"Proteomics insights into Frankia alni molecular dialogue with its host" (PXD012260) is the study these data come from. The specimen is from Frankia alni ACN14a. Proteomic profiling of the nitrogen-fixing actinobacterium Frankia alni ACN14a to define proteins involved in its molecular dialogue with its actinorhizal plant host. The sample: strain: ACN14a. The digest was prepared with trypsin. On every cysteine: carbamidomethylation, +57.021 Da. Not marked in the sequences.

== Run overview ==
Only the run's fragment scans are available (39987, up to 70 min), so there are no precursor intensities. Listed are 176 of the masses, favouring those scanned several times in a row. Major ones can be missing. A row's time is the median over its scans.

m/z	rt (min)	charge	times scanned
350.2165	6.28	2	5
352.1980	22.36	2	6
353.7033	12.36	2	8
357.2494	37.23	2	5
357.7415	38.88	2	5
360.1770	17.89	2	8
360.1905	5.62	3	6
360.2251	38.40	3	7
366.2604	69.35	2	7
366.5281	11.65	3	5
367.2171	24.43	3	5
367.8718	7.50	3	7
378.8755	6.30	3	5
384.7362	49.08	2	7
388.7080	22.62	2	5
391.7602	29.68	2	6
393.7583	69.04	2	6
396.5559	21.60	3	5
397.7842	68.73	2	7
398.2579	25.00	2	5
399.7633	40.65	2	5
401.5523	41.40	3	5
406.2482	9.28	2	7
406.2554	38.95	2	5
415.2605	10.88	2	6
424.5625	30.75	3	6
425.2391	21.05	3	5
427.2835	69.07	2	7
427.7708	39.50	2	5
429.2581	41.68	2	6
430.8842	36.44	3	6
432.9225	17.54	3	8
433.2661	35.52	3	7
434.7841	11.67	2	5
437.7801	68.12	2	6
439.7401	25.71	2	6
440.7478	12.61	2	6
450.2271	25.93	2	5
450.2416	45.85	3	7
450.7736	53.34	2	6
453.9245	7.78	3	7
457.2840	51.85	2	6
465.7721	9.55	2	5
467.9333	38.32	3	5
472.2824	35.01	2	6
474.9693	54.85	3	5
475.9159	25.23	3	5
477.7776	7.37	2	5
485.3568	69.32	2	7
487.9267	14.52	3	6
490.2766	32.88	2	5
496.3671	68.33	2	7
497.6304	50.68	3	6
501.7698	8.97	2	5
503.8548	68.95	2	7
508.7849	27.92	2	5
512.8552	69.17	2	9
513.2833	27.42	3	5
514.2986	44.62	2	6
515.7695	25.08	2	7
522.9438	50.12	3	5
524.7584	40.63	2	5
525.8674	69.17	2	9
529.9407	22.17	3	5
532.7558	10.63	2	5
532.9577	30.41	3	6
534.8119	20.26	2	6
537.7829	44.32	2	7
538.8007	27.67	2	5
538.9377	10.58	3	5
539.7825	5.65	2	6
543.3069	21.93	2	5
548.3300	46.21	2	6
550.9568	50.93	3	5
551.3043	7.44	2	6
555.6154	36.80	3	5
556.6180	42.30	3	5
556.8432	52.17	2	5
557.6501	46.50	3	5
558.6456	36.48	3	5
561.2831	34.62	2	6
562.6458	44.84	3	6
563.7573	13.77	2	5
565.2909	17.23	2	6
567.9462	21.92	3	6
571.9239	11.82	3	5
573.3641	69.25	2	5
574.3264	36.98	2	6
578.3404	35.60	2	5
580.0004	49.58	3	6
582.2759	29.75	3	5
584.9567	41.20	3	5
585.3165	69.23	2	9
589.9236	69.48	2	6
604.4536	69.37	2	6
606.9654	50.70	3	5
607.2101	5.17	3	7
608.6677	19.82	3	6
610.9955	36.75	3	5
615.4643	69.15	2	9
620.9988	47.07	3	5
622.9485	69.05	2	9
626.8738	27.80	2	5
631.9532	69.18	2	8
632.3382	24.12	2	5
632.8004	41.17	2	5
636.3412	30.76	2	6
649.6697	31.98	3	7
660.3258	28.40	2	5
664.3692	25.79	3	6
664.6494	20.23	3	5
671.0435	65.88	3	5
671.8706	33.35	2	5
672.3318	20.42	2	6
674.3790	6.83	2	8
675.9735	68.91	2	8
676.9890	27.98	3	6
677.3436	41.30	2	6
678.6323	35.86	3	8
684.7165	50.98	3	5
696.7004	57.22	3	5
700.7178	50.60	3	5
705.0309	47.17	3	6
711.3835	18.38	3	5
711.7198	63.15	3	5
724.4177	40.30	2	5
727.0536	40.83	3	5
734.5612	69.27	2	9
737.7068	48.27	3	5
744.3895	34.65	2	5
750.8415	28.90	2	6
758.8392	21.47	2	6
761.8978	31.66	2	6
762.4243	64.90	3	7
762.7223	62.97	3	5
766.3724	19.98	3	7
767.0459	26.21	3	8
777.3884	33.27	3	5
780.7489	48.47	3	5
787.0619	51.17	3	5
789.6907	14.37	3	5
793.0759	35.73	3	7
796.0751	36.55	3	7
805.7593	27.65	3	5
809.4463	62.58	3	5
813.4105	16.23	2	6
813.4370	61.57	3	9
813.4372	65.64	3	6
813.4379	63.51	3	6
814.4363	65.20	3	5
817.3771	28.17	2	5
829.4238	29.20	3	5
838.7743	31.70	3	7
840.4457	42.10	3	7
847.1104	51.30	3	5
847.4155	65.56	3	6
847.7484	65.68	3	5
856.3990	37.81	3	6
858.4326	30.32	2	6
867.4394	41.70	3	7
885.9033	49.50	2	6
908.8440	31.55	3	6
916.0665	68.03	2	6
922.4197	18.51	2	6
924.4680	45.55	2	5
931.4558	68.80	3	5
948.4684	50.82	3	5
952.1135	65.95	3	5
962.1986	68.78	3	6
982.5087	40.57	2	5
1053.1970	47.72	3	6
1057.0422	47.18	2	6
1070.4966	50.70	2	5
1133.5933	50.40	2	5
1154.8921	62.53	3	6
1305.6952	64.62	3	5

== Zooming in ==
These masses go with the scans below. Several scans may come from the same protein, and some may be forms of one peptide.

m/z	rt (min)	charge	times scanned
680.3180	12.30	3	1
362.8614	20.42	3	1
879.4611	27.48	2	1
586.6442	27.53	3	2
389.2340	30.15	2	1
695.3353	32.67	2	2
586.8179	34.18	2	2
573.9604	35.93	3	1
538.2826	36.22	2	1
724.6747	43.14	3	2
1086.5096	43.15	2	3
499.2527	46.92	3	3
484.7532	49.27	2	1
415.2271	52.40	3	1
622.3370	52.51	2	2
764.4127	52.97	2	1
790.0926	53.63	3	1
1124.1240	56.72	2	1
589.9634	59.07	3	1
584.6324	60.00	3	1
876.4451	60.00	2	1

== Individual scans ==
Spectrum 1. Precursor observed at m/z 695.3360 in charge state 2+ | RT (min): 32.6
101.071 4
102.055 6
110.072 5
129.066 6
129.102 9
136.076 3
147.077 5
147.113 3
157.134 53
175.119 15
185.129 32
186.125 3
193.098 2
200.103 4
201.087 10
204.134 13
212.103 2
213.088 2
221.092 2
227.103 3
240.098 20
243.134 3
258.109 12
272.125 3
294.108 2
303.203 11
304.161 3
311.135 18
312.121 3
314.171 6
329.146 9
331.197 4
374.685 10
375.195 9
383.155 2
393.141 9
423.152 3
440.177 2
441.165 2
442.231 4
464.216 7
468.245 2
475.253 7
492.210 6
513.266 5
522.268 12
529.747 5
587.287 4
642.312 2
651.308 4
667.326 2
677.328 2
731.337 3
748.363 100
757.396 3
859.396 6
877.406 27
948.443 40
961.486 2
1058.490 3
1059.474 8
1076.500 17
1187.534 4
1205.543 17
Assignment: AIEQAEPEFAER - 0.99
Ions assigned: 175.119 y1, 304.161 y2, 375.195 y3, 522.268 y4, 651.308 y5, 748.363 y6, 374.685 y6²⁺, 877.406 y7, 948.443 y8, 1076.500 y9, 1205.543 y10, 185.129 b2, 314.171 b3, 442.231 b4, 513.266 b5, 642.312 b6, 731.337 y6-NH3, 859.396 y7-H2O, 1058.490 y9-H2O, 1059.474 y9-NH3, 529.747 y9-H2O²⁺, 1187.534 y10-H2O, 157.134 a2, 200.103 internal QA, 201.087 internal AE, 227.103 internal EP, 240.098 internal EQ-H2O, 243.134 internal IE, 258.109 internal EQ, 311.135 internal EQA-H2O, 329.146 internal EQA, 101.071 imm(Q), 102.055 imm(E)

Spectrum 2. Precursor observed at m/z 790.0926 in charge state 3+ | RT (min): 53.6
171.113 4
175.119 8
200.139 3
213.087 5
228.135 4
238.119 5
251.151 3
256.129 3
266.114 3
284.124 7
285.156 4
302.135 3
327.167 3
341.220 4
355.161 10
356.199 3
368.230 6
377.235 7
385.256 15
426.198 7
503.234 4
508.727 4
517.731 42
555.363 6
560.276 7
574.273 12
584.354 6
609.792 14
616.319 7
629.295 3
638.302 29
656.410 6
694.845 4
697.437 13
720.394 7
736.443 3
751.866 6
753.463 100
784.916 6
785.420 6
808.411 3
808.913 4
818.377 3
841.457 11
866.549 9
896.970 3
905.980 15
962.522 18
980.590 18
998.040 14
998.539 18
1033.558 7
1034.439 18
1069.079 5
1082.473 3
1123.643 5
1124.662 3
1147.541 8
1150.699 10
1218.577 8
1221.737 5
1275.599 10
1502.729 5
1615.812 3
Assignment: HLDHISDTDIAGLNIPTGIPLR - 0.99
Ions assigned: 175.119 y1, 385.256 y3, 555.363 y5, 656.410 y6, 753.463 y7, 377.235 y7²⁺, 866.549 y8, 980.590 y9, 1150.699 y11, 1221.737 y12, 251.151 b2, 503.234 b4, 616.319 b5, 818.377 b7, 517.731 b9²⁺, 1147.541 b10, 574.273 b10²⁺, 1218.577 b11, 609.792 b11²⁺, 1275.599 b12, 638.302 b12²⁺, 694.845 b13²⁺, 1502.729 b14, 751.866 b14²⁺, 1615.812 b15, 808.411 b15²⁺, 368.230 y3-NH3, 736.443 y7-NH3, 508.727 b9-H2O²⁺, 629.295 b12-H2O²⁺, 171.113 internal GL, 200.139 internal LN-CO, 228.135 internal LN, 238.119 internal PTG-H2O, 256.129 internal PTG, 285.156 internal GLN, 341.220 internal LNI, 808.913 b15²⁺ M+1
Apparently also in the isolation window: ETAAALEIECRPLTDLPGALAR, 3+, precursor 789.75. Ions: 302.135 b3, 584.354 y6, 697.437 y7, 1123.643 y11

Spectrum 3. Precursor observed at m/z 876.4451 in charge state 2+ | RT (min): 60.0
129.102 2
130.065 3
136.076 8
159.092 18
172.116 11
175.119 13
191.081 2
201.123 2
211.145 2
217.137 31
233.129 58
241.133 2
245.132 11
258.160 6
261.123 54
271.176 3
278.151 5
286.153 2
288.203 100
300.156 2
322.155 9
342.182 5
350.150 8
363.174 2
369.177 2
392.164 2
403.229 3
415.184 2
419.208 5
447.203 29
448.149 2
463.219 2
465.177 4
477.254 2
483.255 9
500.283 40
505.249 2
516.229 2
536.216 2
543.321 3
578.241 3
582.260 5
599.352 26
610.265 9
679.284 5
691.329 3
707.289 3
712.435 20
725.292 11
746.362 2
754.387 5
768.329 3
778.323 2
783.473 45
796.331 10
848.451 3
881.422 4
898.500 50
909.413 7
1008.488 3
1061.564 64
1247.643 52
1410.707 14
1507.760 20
Assignment: MLPYWYDAIVPDLR - 0.99
Ions assigned: 175.119 y1, 288.203 y2, 403.229 y3, 500.283 y4, 599.352 y5, 712.435 y6, 783.473 y7, 898.500 y8, 1061.564 y9, 1247.643 y10, 1410.707 y11, 1507.760 y12, 754.387 y12²⁺, 245.132 b2, 342.182 b3, 505.249 b4, 691.329 b5, 271.176 y2-NH3, 483.255 y4-NH3, 217.137 a2, 477.254 a4, 211.145 internal LP, 233.129 internal PY-CO, 261.123 internal PY, 300.156 internal DAI, 322.155 internal YW-CO, 350.150 internal YW, 447.203 internal PYW, 463.219 internal YDAI, 465.177 internal WYD, 536.216 internal WYDA, 610.265 internal PYWY, 725.292 internal PYWYD, 796.331 internal PYWYDA, 136.076 imm(Y), 159.092 imm(W)

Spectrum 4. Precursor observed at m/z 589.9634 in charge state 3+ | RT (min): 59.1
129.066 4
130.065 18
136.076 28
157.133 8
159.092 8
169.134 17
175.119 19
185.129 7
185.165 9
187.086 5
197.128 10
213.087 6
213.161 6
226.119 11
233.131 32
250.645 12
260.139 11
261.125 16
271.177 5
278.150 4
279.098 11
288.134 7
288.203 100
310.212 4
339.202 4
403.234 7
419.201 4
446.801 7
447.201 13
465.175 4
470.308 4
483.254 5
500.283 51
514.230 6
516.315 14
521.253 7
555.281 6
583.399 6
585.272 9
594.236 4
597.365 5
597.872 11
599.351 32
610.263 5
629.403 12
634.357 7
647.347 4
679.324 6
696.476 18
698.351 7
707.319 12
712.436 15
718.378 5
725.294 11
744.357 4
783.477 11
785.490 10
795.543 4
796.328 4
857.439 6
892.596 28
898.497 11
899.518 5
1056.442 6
Compared with scan 3, this peptide measures about 15.99 Da heavier. Recurring here: that scan's y1, y2, y3, y4, y5, y6, y7 and y8. Moved by the same mass: that scan's b2 to 261.125, b5 to 707.319.
Assignment: M[+15.9949]LPYWYDAIVPDLR - 0.99
Ions assigned: 175.119 y1, 288.203 y2, 403.234 y3, 500.283 y4, 250.645 y4²⁺, 599.351 y5, 712.436 y6, 783.477 y7, 898.497 y8, 261.125 b2, 707.319 b5, 1056.442 b8, 271.177 y2-NH3, 483.254 y4-NH3, 197.128 b2-CH4SO, 233.131 a2, 679.324 a5, 157.133 internal AI-CO, 185.129 internal AI, 185.165 internal IV-CO, 213.087 internal PD, 213.161 internal IV, 279.098 internal YD, 310.212 internal IVP, 447.201 internal PYW, 465.175 internal WYD, 610.263 internal PYWY, 725.294 internal PYWYD, 796.328 internal PYWYDA, 136.076 imm(Y), 159.092 imm(W)
Apparently also in the isolation window: TWPVLIVPVR, 2+, precursor 590.37. Ions: 288.134 b2, 470.308 y4, 696.476 y6, 795.543 y7, 892.596 y8

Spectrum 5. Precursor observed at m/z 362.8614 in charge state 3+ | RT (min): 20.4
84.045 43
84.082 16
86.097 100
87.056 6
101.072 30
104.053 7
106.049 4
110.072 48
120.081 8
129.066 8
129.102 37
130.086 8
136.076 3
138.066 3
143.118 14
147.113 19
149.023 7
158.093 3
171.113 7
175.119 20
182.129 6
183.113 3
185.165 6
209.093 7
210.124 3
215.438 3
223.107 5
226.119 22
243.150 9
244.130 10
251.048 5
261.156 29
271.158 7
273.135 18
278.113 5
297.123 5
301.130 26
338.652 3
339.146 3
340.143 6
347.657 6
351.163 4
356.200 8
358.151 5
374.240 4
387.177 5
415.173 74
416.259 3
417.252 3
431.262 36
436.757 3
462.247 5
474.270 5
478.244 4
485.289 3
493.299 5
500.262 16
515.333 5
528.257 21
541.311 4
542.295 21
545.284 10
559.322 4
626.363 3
Assignment: HYGGLQGLNK - 0.99
Ions assigned: 147.113 y1, 261.156 y2, 374.240 y3, 431.262 y4, 559.322 y5, 301.130 b2, 358.151 b3, 415.173 b4, 528.257 b5, 129.102 y1-H2O, 130.086 y1-NH3, 244.130 y2-NH3, 542.295 y5-NH3, 340.143 b3-H2O, 273.135 a2, 387.177 a4, 500.262 a5, 143.118 internal GL-CO, 171.113 internal GL, 278.113 internal YGG, 84.045 imm(Q-NH3), 84.082 imm(K-NH3), 86.097 imm(L/I), 87.056 imm(N), 101.072 imm(Q), 110.072 imm(H), 136.076 imm(Y)

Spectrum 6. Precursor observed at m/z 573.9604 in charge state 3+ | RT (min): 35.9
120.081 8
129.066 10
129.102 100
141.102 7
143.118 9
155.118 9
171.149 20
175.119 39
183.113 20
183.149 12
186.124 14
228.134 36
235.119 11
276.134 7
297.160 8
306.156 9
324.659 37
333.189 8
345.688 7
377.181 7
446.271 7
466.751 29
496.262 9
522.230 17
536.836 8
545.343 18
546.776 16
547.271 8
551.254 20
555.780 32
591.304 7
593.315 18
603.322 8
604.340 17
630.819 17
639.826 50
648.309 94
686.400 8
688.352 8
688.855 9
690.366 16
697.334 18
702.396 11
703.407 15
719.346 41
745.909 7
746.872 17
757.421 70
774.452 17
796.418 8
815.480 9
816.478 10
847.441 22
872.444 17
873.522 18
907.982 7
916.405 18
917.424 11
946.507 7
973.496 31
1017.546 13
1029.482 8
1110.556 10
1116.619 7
Assignment: GAVVDPAHTDPDVLGTR - 0.99
Ions assigned: 175.119 y1, 333.189 y3, 446.271 y4, 545.343 y5, 757.421 y7, 872.444 y8, 973.496 y9, 1110.556 y10, 555.780 y10²⁺, 591.304 y11²⁺, 639.826 y12²⁺, 697.334 y13²⁺, 746.872 y14²⁺, 796.418 y15²⁺, 129.066 b2, 228.134 b3, 546.776 y10-H2O²⁺, 547.271 y10-NH3²⁺, 630.819 y12-H2O²⁺, 306.156 internal PAH, 522.230 internal PAHTD

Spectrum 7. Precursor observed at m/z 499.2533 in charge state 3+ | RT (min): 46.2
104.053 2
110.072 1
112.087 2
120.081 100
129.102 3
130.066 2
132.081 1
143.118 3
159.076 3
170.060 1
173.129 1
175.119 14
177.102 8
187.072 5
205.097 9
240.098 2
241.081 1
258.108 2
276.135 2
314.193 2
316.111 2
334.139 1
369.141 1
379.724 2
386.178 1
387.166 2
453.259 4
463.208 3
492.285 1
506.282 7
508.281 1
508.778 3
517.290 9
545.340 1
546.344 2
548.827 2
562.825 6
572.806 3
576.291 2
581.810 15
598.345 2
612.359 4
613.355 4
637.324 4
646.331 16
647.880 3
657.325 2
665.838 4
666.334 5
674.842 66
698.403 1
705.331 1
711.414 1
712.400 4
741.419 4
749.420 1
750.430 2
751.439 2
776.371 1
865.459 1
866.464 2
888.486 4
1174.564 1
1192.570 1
Assignment: FGEEQFQLWRR - 0.99
Ions assigned: 175.119 y1, 379.724 y5²⁺, 453.259 y6²⁺, 581.810 y8²⁺, 646.331 y9²⁺, 674.842 y10²⁺, 205.097 b2, 334.139 b3, 314.193 y2-NH3, 613.355 y4-NH3, 741.419 y5-NH3, 888.486 y6-NH3, 508.778 y7-NH3²⁺, 572.806 y8-H2O²⁺, 637.324 y9-H2O²⁺, 665.838 y10-H2O²⁺, 666.334 y10-NH3²⁺, 177.102 a2, 159.076 internal GE-CO, 187.072 internal GE, 240.098 internal EQ-H2O, 258.108 internal EQ, 276.135 internal QF, 112.087 imm(R-NH3), 120.081 imm(F)

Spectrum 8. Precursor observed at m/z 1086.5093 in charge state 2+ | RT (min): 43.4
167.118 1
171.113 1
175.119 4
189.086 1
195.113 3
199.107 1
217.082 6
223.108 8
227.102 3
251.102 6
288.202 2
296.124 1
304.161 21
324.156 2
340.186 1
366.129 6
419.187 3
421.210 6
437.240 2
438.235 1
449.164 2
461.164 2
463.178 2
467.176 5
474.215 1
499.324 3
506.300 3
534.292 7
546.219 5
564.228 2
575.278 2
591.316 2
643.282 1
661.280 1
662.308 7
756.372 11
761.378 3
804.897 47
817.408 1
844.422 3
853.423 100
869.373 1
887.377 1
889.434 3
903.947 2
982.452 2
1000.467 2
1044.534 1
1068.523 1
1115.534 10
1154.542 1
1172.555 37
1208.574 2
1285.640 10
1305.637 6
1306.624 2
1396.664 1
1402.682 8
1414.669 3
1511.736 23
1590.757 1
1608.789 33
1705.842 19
Assignment: SYDTPPPEIGPEQVSGVDER - 0.99
Ions assigned: 175.119 y1, 304.161 y2, 419.187 y3, 575.278 y5, 662.308 y6, 761.378 y7, 889.434 y8, 1115.534 y10, 1172.555 y11, 1285.640 y12, 1414.669 y13, 1511.736 y14, 756.372 y14²⁺, 1608.789 y15, 804.897 y15²⁺, 1705.842 y16, 853.423 y16²⁺, 903.947 y17²⁺, 251.102 b2, 366.129 b3, 467.176 b4, 564.228 b5, 661.280 b6, 887.377 b8, 1000.467 b9, 1154.542 b11, 1396.664 y13-H2O, 844.422 y16-H2O²⁺, 449.164 b4-H2O, 546.219 b5-H2O, 869.373 b8-H2O, 982.452 b9-H2O, 223.108 a2, 167.118 internal PP-CO, 171.113 internal IG, 189.086 internal DT-CO, 195.113 internal PP, 199.107 internal TP, 217.082 internal DT, 227.102 internal PE, 324.156 internal PPE, 340.186 internal PEI, 421.210 internal PPPE, 437.240 internal PPEI, 534.292 internal PPPEI, 591.316 internal PPPEIG

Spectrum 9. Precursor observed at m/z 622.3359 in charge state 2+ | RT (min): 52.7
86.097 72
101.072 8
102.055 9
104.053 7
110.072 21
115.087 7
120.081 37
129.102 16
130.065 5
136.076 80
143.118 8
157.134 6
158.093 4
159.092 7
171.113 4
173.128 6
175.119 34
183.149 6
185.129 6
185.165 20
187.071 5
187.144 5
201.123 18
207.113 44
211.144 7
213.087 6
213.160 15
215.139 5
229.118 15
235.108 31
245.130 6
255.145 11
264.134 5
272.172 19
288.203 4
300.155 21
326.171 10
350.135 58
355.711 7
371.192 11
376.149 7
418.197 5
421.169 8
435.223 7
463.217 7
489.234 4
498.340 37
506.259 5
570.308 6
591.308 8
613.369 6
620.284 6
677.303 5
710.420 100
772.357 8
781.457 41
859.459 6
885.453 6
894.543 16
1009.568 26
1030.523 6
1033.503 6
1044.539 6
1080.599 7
Assignment: YADLAPDLIPR - 0.99
Ions assigned: 175.119 y1, 272.172 y2, 498.340 y4, 613.369 y5, 710.420 y6, 355.711 y6²⁺, 781.457 y7, 894.543 y8, 1009.568 y9, 1080.599 y10, 235.108 b2, 350.135 b3, 463.217 b4, 158.093 y1-NH3, 255.145 y2-NH3, 207.113 a2, 435.223 a4, 157.134 internal LA-CO, 183.149 internal IP-CO, 185.129 internal LA, 187.071 internal AD, 201.123 internal DL-CO, 211.144 internal IP, 213.087 internal PD, 229.118 internal DL, 300.155 internal ADL, 326.171 internal PDL, 371.192 internal ADLA, 86.097 imm(L/I), 136.076 imm(Y)

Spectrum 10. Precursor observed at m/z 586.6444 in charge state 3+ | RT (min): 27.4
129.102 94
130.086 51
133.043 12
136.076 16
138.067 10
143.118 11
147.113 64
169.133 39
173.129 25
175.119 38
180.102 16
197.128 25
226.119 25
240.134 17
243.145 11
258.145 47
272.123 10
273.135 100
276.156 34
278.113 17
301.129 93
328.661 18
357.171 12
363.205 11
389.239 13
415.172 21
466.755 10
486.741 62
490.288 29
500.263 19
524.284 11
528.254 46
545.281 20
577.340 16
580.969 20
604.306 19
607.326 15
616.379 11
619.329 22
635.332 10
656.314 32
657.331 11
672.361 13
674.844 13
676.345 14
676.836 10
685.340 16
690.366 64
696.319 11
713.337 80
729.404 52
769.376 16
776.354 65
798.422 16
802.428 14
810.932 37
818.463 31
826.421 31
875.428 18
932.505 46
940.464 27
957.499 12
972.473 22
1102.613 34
Compared with scan 5, the neutral mass is about 671.35 Da heavier. The peaks in common include that scan's b2, b4, b5 and y1. Moved by the same mass: scan 5's y2 to 932.505 (y8 here), y4 to 1102.613 (y10 here).
Assignment: HYGGLQGLNKAETLEK - 0.99
Ions assigned: 147.113 y1, 276.156 y2, 389.239 y3, 490.288 y4, 619.329 y5, 690.366 y6, 818.463 y7, 932.505 y8, 466.755 y8²⁺, 1102.613 y10, 729.404 y14²⁺, 810.932 y15²⁺, 301.129 b2, 415.172 b4, 528.254 b5, 656.314 b6, 328.661 b6²⁺, 713.337 b7, 357.171 b7²⁺, 826.421 b8, 940.464 b9, 685.340 b13²⁺, 129.102 y1-H2O, 130.086 y1-NH3, 258.145 y2-H2O, 672.361 y6-H2O, 607.326 y11-NH3²⁺, 676.345 b13-H2O²⁺, 676.836 b13-NH3²⁺, 273.135 a2, 500.263 a5, 798.422 a8, 580.969 p-NH3³⁺, 243.145 internal NK, 278.113 internal YGG, 136.076 imm(Y)

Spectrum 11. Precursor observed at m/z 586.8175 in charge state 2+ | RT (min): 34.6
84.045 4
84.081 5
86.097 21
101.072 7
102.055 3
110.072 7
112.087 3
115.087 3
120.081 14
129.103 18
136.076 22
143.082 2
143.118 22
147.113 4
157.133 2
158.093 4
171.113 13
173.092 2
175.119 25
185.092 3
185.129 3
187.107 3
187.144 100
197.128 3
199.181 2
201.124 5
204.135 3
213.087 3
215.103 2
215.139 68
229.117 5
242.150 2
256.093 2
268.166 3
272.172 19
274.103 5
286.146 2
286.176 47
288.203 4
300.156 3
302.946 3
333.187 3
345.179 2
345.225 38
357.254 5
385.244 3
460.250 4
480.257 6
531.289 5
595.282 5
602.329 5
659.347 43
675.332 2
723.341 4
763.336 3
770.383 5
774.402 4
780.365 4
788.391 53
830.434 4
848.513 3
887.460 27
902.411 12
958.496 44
Assignment: TLAVEGAADGIR - 0.99
Ions assigned: 175.119 y1, 288.203 y2, 345.225 y3, 460.250 y4, 531.289 y5, 602.329 y6, 659.347 y7, 788.391 y8, 887.460 y9, 958.496 y10, 215.139 b2, 286.176 b3, 385.244 b4, 158.093 y1-NH3, 770.383 y8-H2O, 197.128 b2-H2O, 268.166 b3-H2O, 187.144 a2, 115.087 internal AA-CO, 143.082 internal AA, 143.118 internal AV-CO, 157.133 internal LA-CO, 171.113 internal AV, 185.129 internal LA, 201.124 internal VE-CO, 229.117 internal VE, 300.156 internal AVE, 84.045 imm(E-H2O), 86.097 imm(L/I), 102.055 imm(E), 112.087 imm(R-NH3)

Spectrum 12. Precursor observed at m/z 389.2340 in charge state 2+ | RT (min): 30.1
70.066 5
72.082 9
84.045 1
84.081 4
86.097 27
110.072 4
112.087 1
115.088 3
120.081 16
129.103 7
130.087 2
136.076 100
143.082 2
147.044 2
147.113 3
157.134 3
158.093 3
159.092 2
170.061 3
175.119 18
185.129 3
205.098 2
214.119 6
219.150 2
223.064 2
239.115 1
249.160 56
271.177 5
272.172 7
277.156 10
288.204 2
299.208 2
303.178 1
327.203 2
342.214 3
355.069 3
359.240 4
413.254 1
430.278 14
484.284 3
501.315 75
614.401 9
Assignment: YLAAALR - 0.99
Ions assigned: 175.119 y1, 288.204 y2, 359.240 y3, 430.278 y4, 501.315 y5, 614.401 y6, 277.156 b2, 158.093 y1-NH3, 271.177 y2-NH3, 342.214 y3-NH3, 413.254 y4-NH3, 484.284 y5-NH3, 249.160 a2, 115.088 internal AA-CO, 143.082 internal AA, 157.134 internal LA-CO, 185.129 internal LA, 214.119 internal AAA, 327.203 internal LAAA, 86.097 imm(L/I), 112.087 imm(R-NH3), 136.076 imm(Y)

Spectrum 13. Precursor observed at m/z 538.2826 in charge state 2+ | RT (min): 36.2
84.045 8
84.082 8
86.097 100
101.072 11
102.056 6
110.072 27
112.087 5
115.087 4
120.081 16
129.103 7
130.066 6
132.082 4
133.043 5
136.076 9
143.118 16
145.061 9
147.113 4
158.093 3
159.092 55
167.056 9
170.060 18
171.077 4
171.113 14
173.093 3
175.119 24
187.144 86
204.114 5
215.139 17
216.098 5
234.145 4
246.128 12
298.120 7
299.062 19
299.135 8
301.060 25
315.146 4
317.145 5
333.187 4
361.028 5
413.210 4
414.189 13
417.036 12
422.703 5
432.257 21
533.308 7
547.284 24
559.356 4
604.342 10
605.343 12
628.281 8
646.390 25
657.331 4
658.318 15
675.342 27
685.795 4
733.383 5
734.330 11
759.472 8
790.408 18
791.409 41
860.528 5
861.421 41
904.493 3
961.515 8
Assignment: TLWQDGTVR - 0.99
Ions assigned: 175.119 y1, 432.257 y4, 547.284 y5, 675.342 y6, 861.421 y7, 215.139 b2, 158.093 y1-NH3, 657.331 y6-H2O, 658.318 y6-NH3, 422.703 y7-NH3²⁺, 187.144 a2, 315.146 internal WQ, 84.045 imm(Q-NH3), 86.097 imm(L/I), 101.072 imm(Q), 112.087 imm(R-NH3), 159.092 imm(W)

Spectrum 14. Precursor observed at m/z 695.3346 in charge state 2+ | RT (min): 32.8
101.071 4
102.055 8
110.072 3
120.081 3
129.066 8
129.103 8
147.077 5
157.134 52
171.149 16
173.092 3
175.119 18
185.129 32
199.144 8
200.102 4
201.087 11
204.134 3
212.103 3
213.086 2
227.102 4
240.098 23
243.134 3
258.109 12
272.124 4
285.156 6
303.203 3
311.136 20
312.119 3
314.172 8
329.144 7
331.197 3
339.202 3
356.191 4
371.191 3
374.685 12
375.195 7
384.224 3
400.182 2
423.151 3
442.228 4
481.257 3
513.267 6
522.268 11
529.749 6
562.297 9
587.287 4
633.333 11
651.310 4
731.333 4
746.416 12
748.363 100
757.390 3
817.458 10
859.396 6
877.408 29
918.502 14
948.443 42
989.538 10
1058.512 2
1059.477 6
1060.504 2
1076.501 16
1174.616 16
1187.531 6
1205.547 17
The same precursor as scan 1 and at about the same time. Shared peaks include scan 1's y4, y5, y6, y6²⁺, y7, y8, y9 and y10.
Assignment: AIEQAEPEFAER - 0.99
Ions assigned: 175.119 y1, 375.195 y3, 522.268 y4, 651.310 y5, 748.363 y6, 374.685 y6²⁺, 877.408 y7, 948.443 y8, 1076.501 y9, 1205.547 y10, 185.129 b2, 314.172 b3, 442.228 b4, 513.267 b5, 731.333 y6-NH3, 859.396 y7-H2O, 1059.477 y9-NH3, 529.749 y9-H2O²⁺, 1187.531 y10-H2O, 157.134 a2, 173.092 internal AE-CO, 200.102 internal QA, 201.087 internal AE, 227.102 internal EP, 240.098 internal EQ-H2O, 243.134 internal IE, 258.109 internal EQ, 311.136 internal EQA-H2O, 329.144 internal EQA, 371.191 internal IEQ, 101.071 imm(Q), 102.055 imm(E), 120.081 imm(F)

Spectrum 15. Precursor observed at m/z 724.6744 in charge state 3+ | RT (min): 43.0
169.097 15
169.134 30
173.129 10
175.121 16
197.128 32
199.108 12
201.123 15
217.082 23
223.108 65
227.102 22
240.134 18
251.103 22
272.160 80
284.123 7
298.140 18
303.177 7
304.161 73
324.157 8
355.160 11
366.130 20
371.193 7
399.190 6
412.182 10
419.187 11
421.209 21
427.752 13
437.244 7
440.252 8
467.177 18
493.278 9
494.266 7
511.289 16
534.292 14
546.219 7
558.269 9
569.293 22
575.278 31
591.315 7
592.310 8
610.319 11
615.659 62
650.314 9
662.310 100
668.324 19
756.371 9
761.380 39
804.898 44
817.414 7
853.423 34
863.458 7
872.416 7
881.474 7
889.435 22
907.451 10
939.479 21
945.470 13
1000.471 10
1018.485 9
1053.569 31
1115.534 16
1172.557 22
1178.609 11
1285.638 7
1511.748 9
Same neutral mass as scan 8, in a different charge state and at about the same time. Recurring here: scan 8's y7, y8, y10, y11, y12, y14²⁺, y15²⁺ and y16²⁺.
Assignment: SYDTPPPEIGPEQVSGVDER - 0.99
Ions assigned: 175.121 y1, 304.161 y2, 419.187 y3, 575.278 y5, 662.310 y6, 761.380 y7, 889.435 y8, 1018.485 y9, 1115.534 y10, 558.269 y10²⁺, 1172.557 y11, 1285.638 y12, 756.371 y14²⁺, 804.898 y15²⁺, 853.423 y16²⁺, 251.103 b2, 366.130 b3, 467.177 b4, 1000.471 b9, 872.416 y8-NH3, 546.219 b5-H2O, 223.108 a2, 199.108 internal TP, 217.082 internal DT, 227.102 internal PE, 284.123 internal GPE, 324.157 internal PPE, 355.160 internal PEQ, 412.182 internal GPEQ, 421.209 internal PPPE, 534.292 internal PPPEI, 591.315 internal PPPEIG
Apparently also in the isolation window: SLAPAAPATTPAEPVG, 2+, precursor 725.38. Ions: 201.123 b2, 272.160 b3, 440.252 b5, 511.289 b6, 569.293 y6, 881.474 b10, 939.479 y10, 1178.609 b13

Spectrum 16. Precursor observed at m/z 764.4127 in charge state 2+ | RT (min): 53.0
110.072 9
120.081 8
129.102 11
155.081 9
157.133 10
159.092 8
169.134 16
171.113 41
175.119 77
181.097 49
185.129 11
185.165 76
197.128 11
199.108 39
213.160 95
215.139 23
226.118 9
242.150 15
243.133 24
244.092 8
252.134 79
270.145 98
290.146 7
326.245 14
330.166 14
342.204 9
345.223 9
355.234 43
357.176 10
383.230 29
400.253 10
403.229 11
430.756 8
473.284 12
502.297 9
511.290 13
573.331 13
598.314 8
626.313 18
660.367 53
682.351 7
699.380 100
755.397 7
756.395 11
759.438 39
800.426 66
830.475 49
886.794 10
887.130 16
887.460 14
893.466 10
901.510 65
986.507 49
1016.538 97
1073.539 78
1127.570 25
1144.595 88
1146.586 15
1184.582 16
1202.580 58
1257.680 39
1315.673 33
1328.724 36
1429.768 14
Assignment: LVIESWTPEQGLR - 0.99
Ions assigned: 175.119 y1, 345.223 y3, 473.284 y4, 699.380 y6, 800.426 y7, 986.507 y8, 1073.539 y9, 1202.580 y10, 1315.673 y11, 213.160 b2, 326.245 b3, 682.351 y6-NH3, 1184.582 y10-H2O, 185.165 a2, 330.166 internal IES, 342.204 internal VIE, 159.092 imm(W)
Apparently also in the isolation window: PTALQDAAVSAVLDR, 2+, precursor 763.91. Ions: 199.108 b2, 270.145 b3, 290.146 y2, 383.230 b4, 403.229 y3, 502.297 y4, 511.290 b5, 626.313 b6, 660.367 y6, 759.438 y7, 830.475 y8, 901.510 y9, 1016.538 y10, 1144.595 y11, 1257.680 y12, 1328.724 y13, 1429.768 y14

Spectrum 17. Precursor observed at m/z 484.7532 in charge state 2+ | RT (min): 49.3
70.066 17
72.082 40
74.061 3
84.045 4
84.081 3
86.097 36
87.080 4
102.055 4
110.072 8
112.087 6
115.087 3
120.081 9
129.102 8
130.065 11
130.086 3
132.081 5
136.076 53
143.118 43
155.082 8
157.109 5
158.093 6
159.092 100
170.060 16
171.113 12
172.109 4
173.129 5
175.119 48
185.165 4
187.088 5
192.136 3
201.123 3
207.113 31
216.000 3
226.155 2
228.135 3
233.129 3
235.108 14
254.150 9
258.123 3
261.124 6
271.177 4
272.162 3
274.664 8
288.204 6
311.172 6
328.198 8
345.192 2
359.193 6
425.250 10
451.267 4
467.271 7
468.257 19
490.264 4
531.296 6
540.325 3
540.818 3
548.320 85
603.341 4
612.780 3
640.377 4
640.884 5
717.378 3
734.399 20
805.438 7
Assignment: YAWPYLR - 0.99
Ions assigned: 175.119 y1, 288.204 y2, 451.267 y3, 548.320 y4, 274.664 y4²⁺, 734.399 y5, 805.438 y6, 235.108 b2, 157.109 y1-H2O, 158.093 y1-NH3, 271.177 y2-NH3, 531.296 y4-NH3, 717.378 y5-NH3, 359.193 y5-NH3²⁺, 207.113 a2, 233.129 internal PY-CO, 258.123 internal AW, 261.124 internal PY, 70.066 imm(P), 86.097 imm(L/I), 112.087 imm(R-NH3), 136.076 imm(Y), 159.092 imm(W)

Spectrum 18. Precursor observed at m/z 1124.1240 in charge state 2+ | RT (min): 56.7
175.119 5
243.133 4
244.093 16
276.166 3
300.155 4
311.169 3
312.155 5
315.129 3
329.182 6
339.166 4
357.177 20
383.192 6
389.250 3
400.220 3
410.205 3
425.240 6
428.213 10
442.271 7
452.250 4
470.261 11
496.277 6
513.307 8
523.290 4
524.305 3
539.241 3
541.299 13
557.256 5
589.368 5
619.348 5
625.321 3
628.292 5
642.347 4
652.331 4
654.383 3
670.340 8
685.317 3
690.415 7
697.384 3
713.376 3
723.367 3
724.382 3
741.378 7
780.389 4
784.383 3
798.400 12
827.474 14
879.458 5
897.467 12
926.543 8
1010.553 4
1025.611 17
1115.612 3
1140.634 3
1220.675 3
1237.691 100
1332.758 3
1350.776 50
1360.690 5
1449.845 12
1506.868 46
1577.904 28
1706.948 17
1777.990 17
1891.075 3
Assignment: GGELLAEAGVLPDVVHTSLLTR - 0.99
Ions assigned: 175.119 y1, 276.166 y2, 389.250 y3, 589.368 y5, 690.415 y6, 827.474 y7, 926.543 y8, 1025.611 y9, 1140.634 y10, 1237.691 y11, 619.348 y11²⁺, 1350.776 y12, 1449.845 y13, 1506.868 y14, 1577.904 y15, 1706.948 y16, 1777.990 y17, 1891.075 y18, 244.093 b3, 357.177 b4, 470.261 b5, 541.299 b6, 670.340 b7, 741.378 b8, 798.400 b9, 897.467 b10, 1010.553 b11, 1220.675 y11-NH3, 1332.758 y12-H2O, 339.166 b4-H2O, 452.250 b5-H2O, 523.290 b6-H2O, 652.331 b7-H2O, 723.367 b8-H2O, 780.389 b9-H2O, 879.458 b10-H2O, 329.182 a4, 513.307 a6, 642.347 a7, 1115.612 p-NH3²⁺, 243.133 internal EL, 300.155 internal GEL, 312.155 internal PDV, 425.240 internal VLPD

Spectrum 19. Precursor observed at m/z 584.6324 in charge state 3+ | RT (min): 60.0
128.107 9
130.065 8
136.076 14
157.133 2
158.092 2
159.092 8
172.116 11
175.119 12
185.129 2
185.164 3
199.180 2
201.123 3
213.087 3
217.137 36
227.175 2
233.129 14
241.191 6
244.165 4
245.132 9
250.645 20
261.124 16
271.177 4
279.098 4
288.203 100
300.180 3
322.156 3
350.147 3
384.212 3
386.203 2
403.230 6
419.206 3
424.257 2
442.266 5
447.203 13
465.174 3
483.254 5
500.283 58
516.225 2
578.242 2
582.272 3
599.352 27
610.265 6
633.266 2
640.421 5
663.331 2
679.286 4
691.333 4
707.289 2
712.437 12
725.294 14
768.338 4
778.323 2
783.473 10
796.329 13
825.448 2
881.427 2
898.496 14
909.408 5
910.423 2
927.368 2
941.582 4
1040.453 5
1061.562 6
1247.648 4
The same neutral mass as scan 3, at another charge and at about the same time. The peaks in common include scan 3's y3, y4, y5, y6, y7, y8, y9 and y10.
Assignment: MLPYWYDAIVPDLR - 0.99
Ions assigned: 175.119 y1, 288.203 y2, 403.230 y3, 500.283 y4, 250.645 y4²⁺, 599.352 y5, 300.180 y5²⁺, 712.437 y6, 783.473 y7, 898.496 y8, 1061.562 y9, 1247.648 y10, 245.132 b2, 691.333 b5, 1040.453 b8, 158.092 y1-NH3, 271.177 y2-NH3, 386.203 y3-NH3, 483.254 y4-NH3, 217.137 a2, 663.331 a5, 157.133 internal AI-CO, 185.129 internal AI, 213.087 internal PD, 233.129 internal PY-CO, 261.124 internal PY, 279.098 internal YD, 447.203 internal PYW, 465.174 internal WYD, 610.265 internal PYWY, 725.294 internal PYWYD, 796.329 internal PYWYDA, 136.076 imm(Y), 159.092 imm(W)

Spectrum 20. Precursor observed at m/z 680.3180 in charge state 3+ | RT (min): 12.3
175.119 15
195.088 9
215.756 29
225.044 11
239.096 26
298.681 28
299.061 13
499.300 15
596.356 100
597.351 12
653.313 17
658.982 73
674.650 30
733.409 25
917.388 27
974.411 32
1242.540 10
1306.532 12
Assignment: TAGRDEASANM[+15.9949]ADHPPVQR - 0.60
Ions assigned: 175.119 y1, 499.300 y4, 596.356 y5, 298.681 y5²⁺, 733.409 y6, 1306.532 b13, 1242.540 b13-CH4SO, 658.982 p-CH4SO³⁺, 674.650 p-NH3³⁺

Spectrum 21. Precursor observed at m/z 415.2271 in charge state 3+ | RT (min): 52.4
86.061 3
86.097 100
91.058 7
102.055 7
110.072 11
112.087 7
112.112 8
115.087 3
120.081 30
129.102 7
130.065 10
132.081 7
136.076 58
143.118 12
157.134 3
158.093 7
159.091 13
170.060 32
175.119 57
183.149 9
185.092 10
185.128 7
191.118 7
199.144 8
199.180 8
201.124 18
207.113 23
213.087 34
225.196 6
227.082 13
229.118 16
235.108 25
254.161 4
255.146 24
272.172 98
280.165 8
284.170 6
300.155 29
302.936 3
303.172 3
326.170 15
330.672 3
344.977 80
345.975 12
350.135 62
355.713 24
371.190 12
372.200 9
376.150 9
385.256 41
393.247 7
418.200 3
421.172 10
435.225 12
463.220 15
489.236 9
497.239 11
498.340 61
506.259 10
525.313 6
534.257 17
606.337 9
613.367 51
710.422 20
The same neutral mass as scan 9, at another charge and at about the same time. Recurring here: that scan's b3, b4, y1, y2, y4, y5, y6 and y6²⁺.
Assignment: YADLAPDLIPR - 0.99
Ions assigned: 175.119 y1, 272.172 y2, 385.256 y3, 498.340 y4, 613.367 y5, 710.422 y6, 355.713 y6²⁺, 235.108 b2, 350.135 b3, 463.220 b4, 534.257 b5, 158.093 y1-NH3, 254.161 y2-H2O, 255.146 y2-NH3, 207.113 a2, 435.225 a4, 506.259 a5, 157.134 internal LA-CO, 185.092 internal PD-CO, 185.128 internal LA, 201.124 internal DL-CO, 213.087 internal PD, 229.118 internal DL, 300.155 internal ADL, 326.170 internal PDL, 371.190 internal ADLA, 86.097 imm(L/I), 112.087 imm(R-NH3), 136.076 imm(Y)

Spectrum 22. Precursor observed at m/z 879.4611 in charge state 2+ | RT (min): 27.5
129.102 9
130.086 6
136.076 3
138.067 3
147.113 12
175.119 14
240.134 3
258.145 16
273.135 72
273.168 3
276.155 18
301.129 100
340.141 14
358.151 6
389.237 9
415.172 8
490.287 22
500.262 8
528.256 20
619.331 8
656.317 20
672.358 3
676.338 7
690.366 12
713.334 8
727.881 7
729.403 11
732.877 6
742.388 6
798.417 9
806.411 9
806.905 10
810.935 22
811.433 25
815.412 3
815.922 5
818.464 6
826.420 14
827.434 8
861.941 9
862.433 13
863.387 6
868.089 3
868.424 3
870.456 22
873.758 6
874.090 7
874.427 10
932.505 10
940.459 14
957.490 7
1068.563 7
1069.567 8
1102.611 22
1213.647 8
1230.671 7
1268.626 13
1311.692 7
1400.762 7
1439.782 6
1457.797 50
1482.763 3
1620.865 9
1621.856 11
Same neutral mass as scan 10, at another charge and at about the same time. Shared peaks include that scan's y4, y5, y6, y7, y8, y10, y14²⁺ and y15²⁺.
Assignment: HYGGLQGLNKAETLEK - 0.99
Ions assigned: 147.113 y1, 276.155 y2, 389.237 y3, 490.287 y4, 619.331 y5, 690.366 y6, 818.464 y7, 932.505 y8, 1102.611 y10, 1230.671 y11, 1400.762 y13, 1457.797 y14, 729.403 y14²⁺, 1620.865 y15, 810.935 y15²⁺, 301.129 b2, 358.151 b3, 415.172 b4, 528.256 b5, 656.317 b6, 713.334 b7, 826.420 b8, 940.459 b9, 1068.563 b10, 1268.626 b12, 1482.763 b14, 806.411 b15²⁺, 129.102 y1-H2O, 130.086 y1-NH3, 258.145 y2-H2O, 672.358 y6-H2O, 1213.647 y11-NH3, 1439.782 y14-H2O, 340.141 b3-H2O, 676.338 b13-H2O²⁺, 732.877 b14-H2O²⁺, 273.135 a2, 500.262 a5, 870.456 p-H2O²⁺, 136.076 imm(Y), 806.905 b15²⁺ M+1, 811.433 y15²⁺ M+1, 1069.567 b10 M+1, 1621.856 y15 M+1

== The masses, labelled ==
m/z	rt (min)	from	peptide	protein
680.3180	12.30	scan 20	TAGRDEASANM[+15.9949]ADHPPVQR (uncertain)	Uncharacterized protein (Q0RHK3), if the peptide is right
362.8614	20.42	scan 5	HYGGLQGLNK	gpmA
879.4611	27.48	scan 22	HYGGLQGLNKAETLEK	gpmA
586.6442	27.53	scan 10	HYGGLQGLNKAETLEK	gpmA
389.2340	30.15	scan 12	YLAAALR	O-methyltransferase (Q0RCF4)
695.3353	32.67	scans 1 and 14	AIEQAEPEFAER	Uncharacterized protein (Q0RIA4)
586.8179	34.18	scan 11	TLAVEGAADGIR	Short chain dehydrogenase (Q0RK88)
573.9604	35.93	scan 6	GAVVDPAHTDPDVLGTR	O-methyltransferase (Q0RCF4)
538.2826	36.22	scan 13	TLWQDGTVR	Uncharacterized protein (Q0RHK3)
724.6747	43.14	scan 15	SYDTPPPEIGPEQVSGVDER	gpmA
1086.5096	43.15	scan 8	SYDTPPPEIGPEQVSGVDER	gpmA
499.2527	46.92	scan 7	FGEEQFQLWRR	gpmA
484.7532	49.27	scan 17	YAWPYLR	Short chain dehydrogenase (Q0RK88)
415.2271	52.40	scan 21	YADLAPDLIPR	gpmA
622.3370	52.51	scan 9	YADLAPDLIPR	gpmA
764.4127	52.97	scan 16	LVIESWTPEQGLR	Uncharacterized protein (Q0RIA4)
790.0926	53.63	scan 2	HLDHISDTDIAGLNIPTGIPLR	gpmA
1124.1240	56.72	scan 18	GGELLAEAGVLPDVVHTSLLTR	gpmA
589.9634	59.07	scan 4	M[+15.9949]LPYWYDAIVPDLR	gpmA
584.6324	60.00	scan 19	MLPYWYDAIVPDLR	gpmA
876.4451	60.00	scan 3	MLPYWYDAIVPDLR	gpmA

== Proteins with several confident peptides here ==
- Scans 1, 14 and 16: 2 peptides of Uncharacterized protein (FRAAL4125, Q0RIA4). These scans cover residues 6-17 and 139-151 of its 156 residues.
- Scans 2, 3, 4, 5, 7, 8, 9, 10, 15, 18, 19, 21 and 22: 8 peptides of 2,3-bisphosphoglycerate-dependent phosphoglycerate mutase (gpmA, Q0RS35). These scans cover residues 39-60, 89-146, 157-170 and 190-211 of its 244 residues.
- Scans 6 and 12: 2 peptides of O-methyltransferase (FRAAL6248, Q0RCF4). These scans cover residues 151-157 and 174-190 of its 227 residues.
- Scans 11 and 17: 2 peptides of Short chain dehydrogenase (FRAAL3426, Q0RK88). These scans cover residues 131-137 and 175-186 of its 257 residues.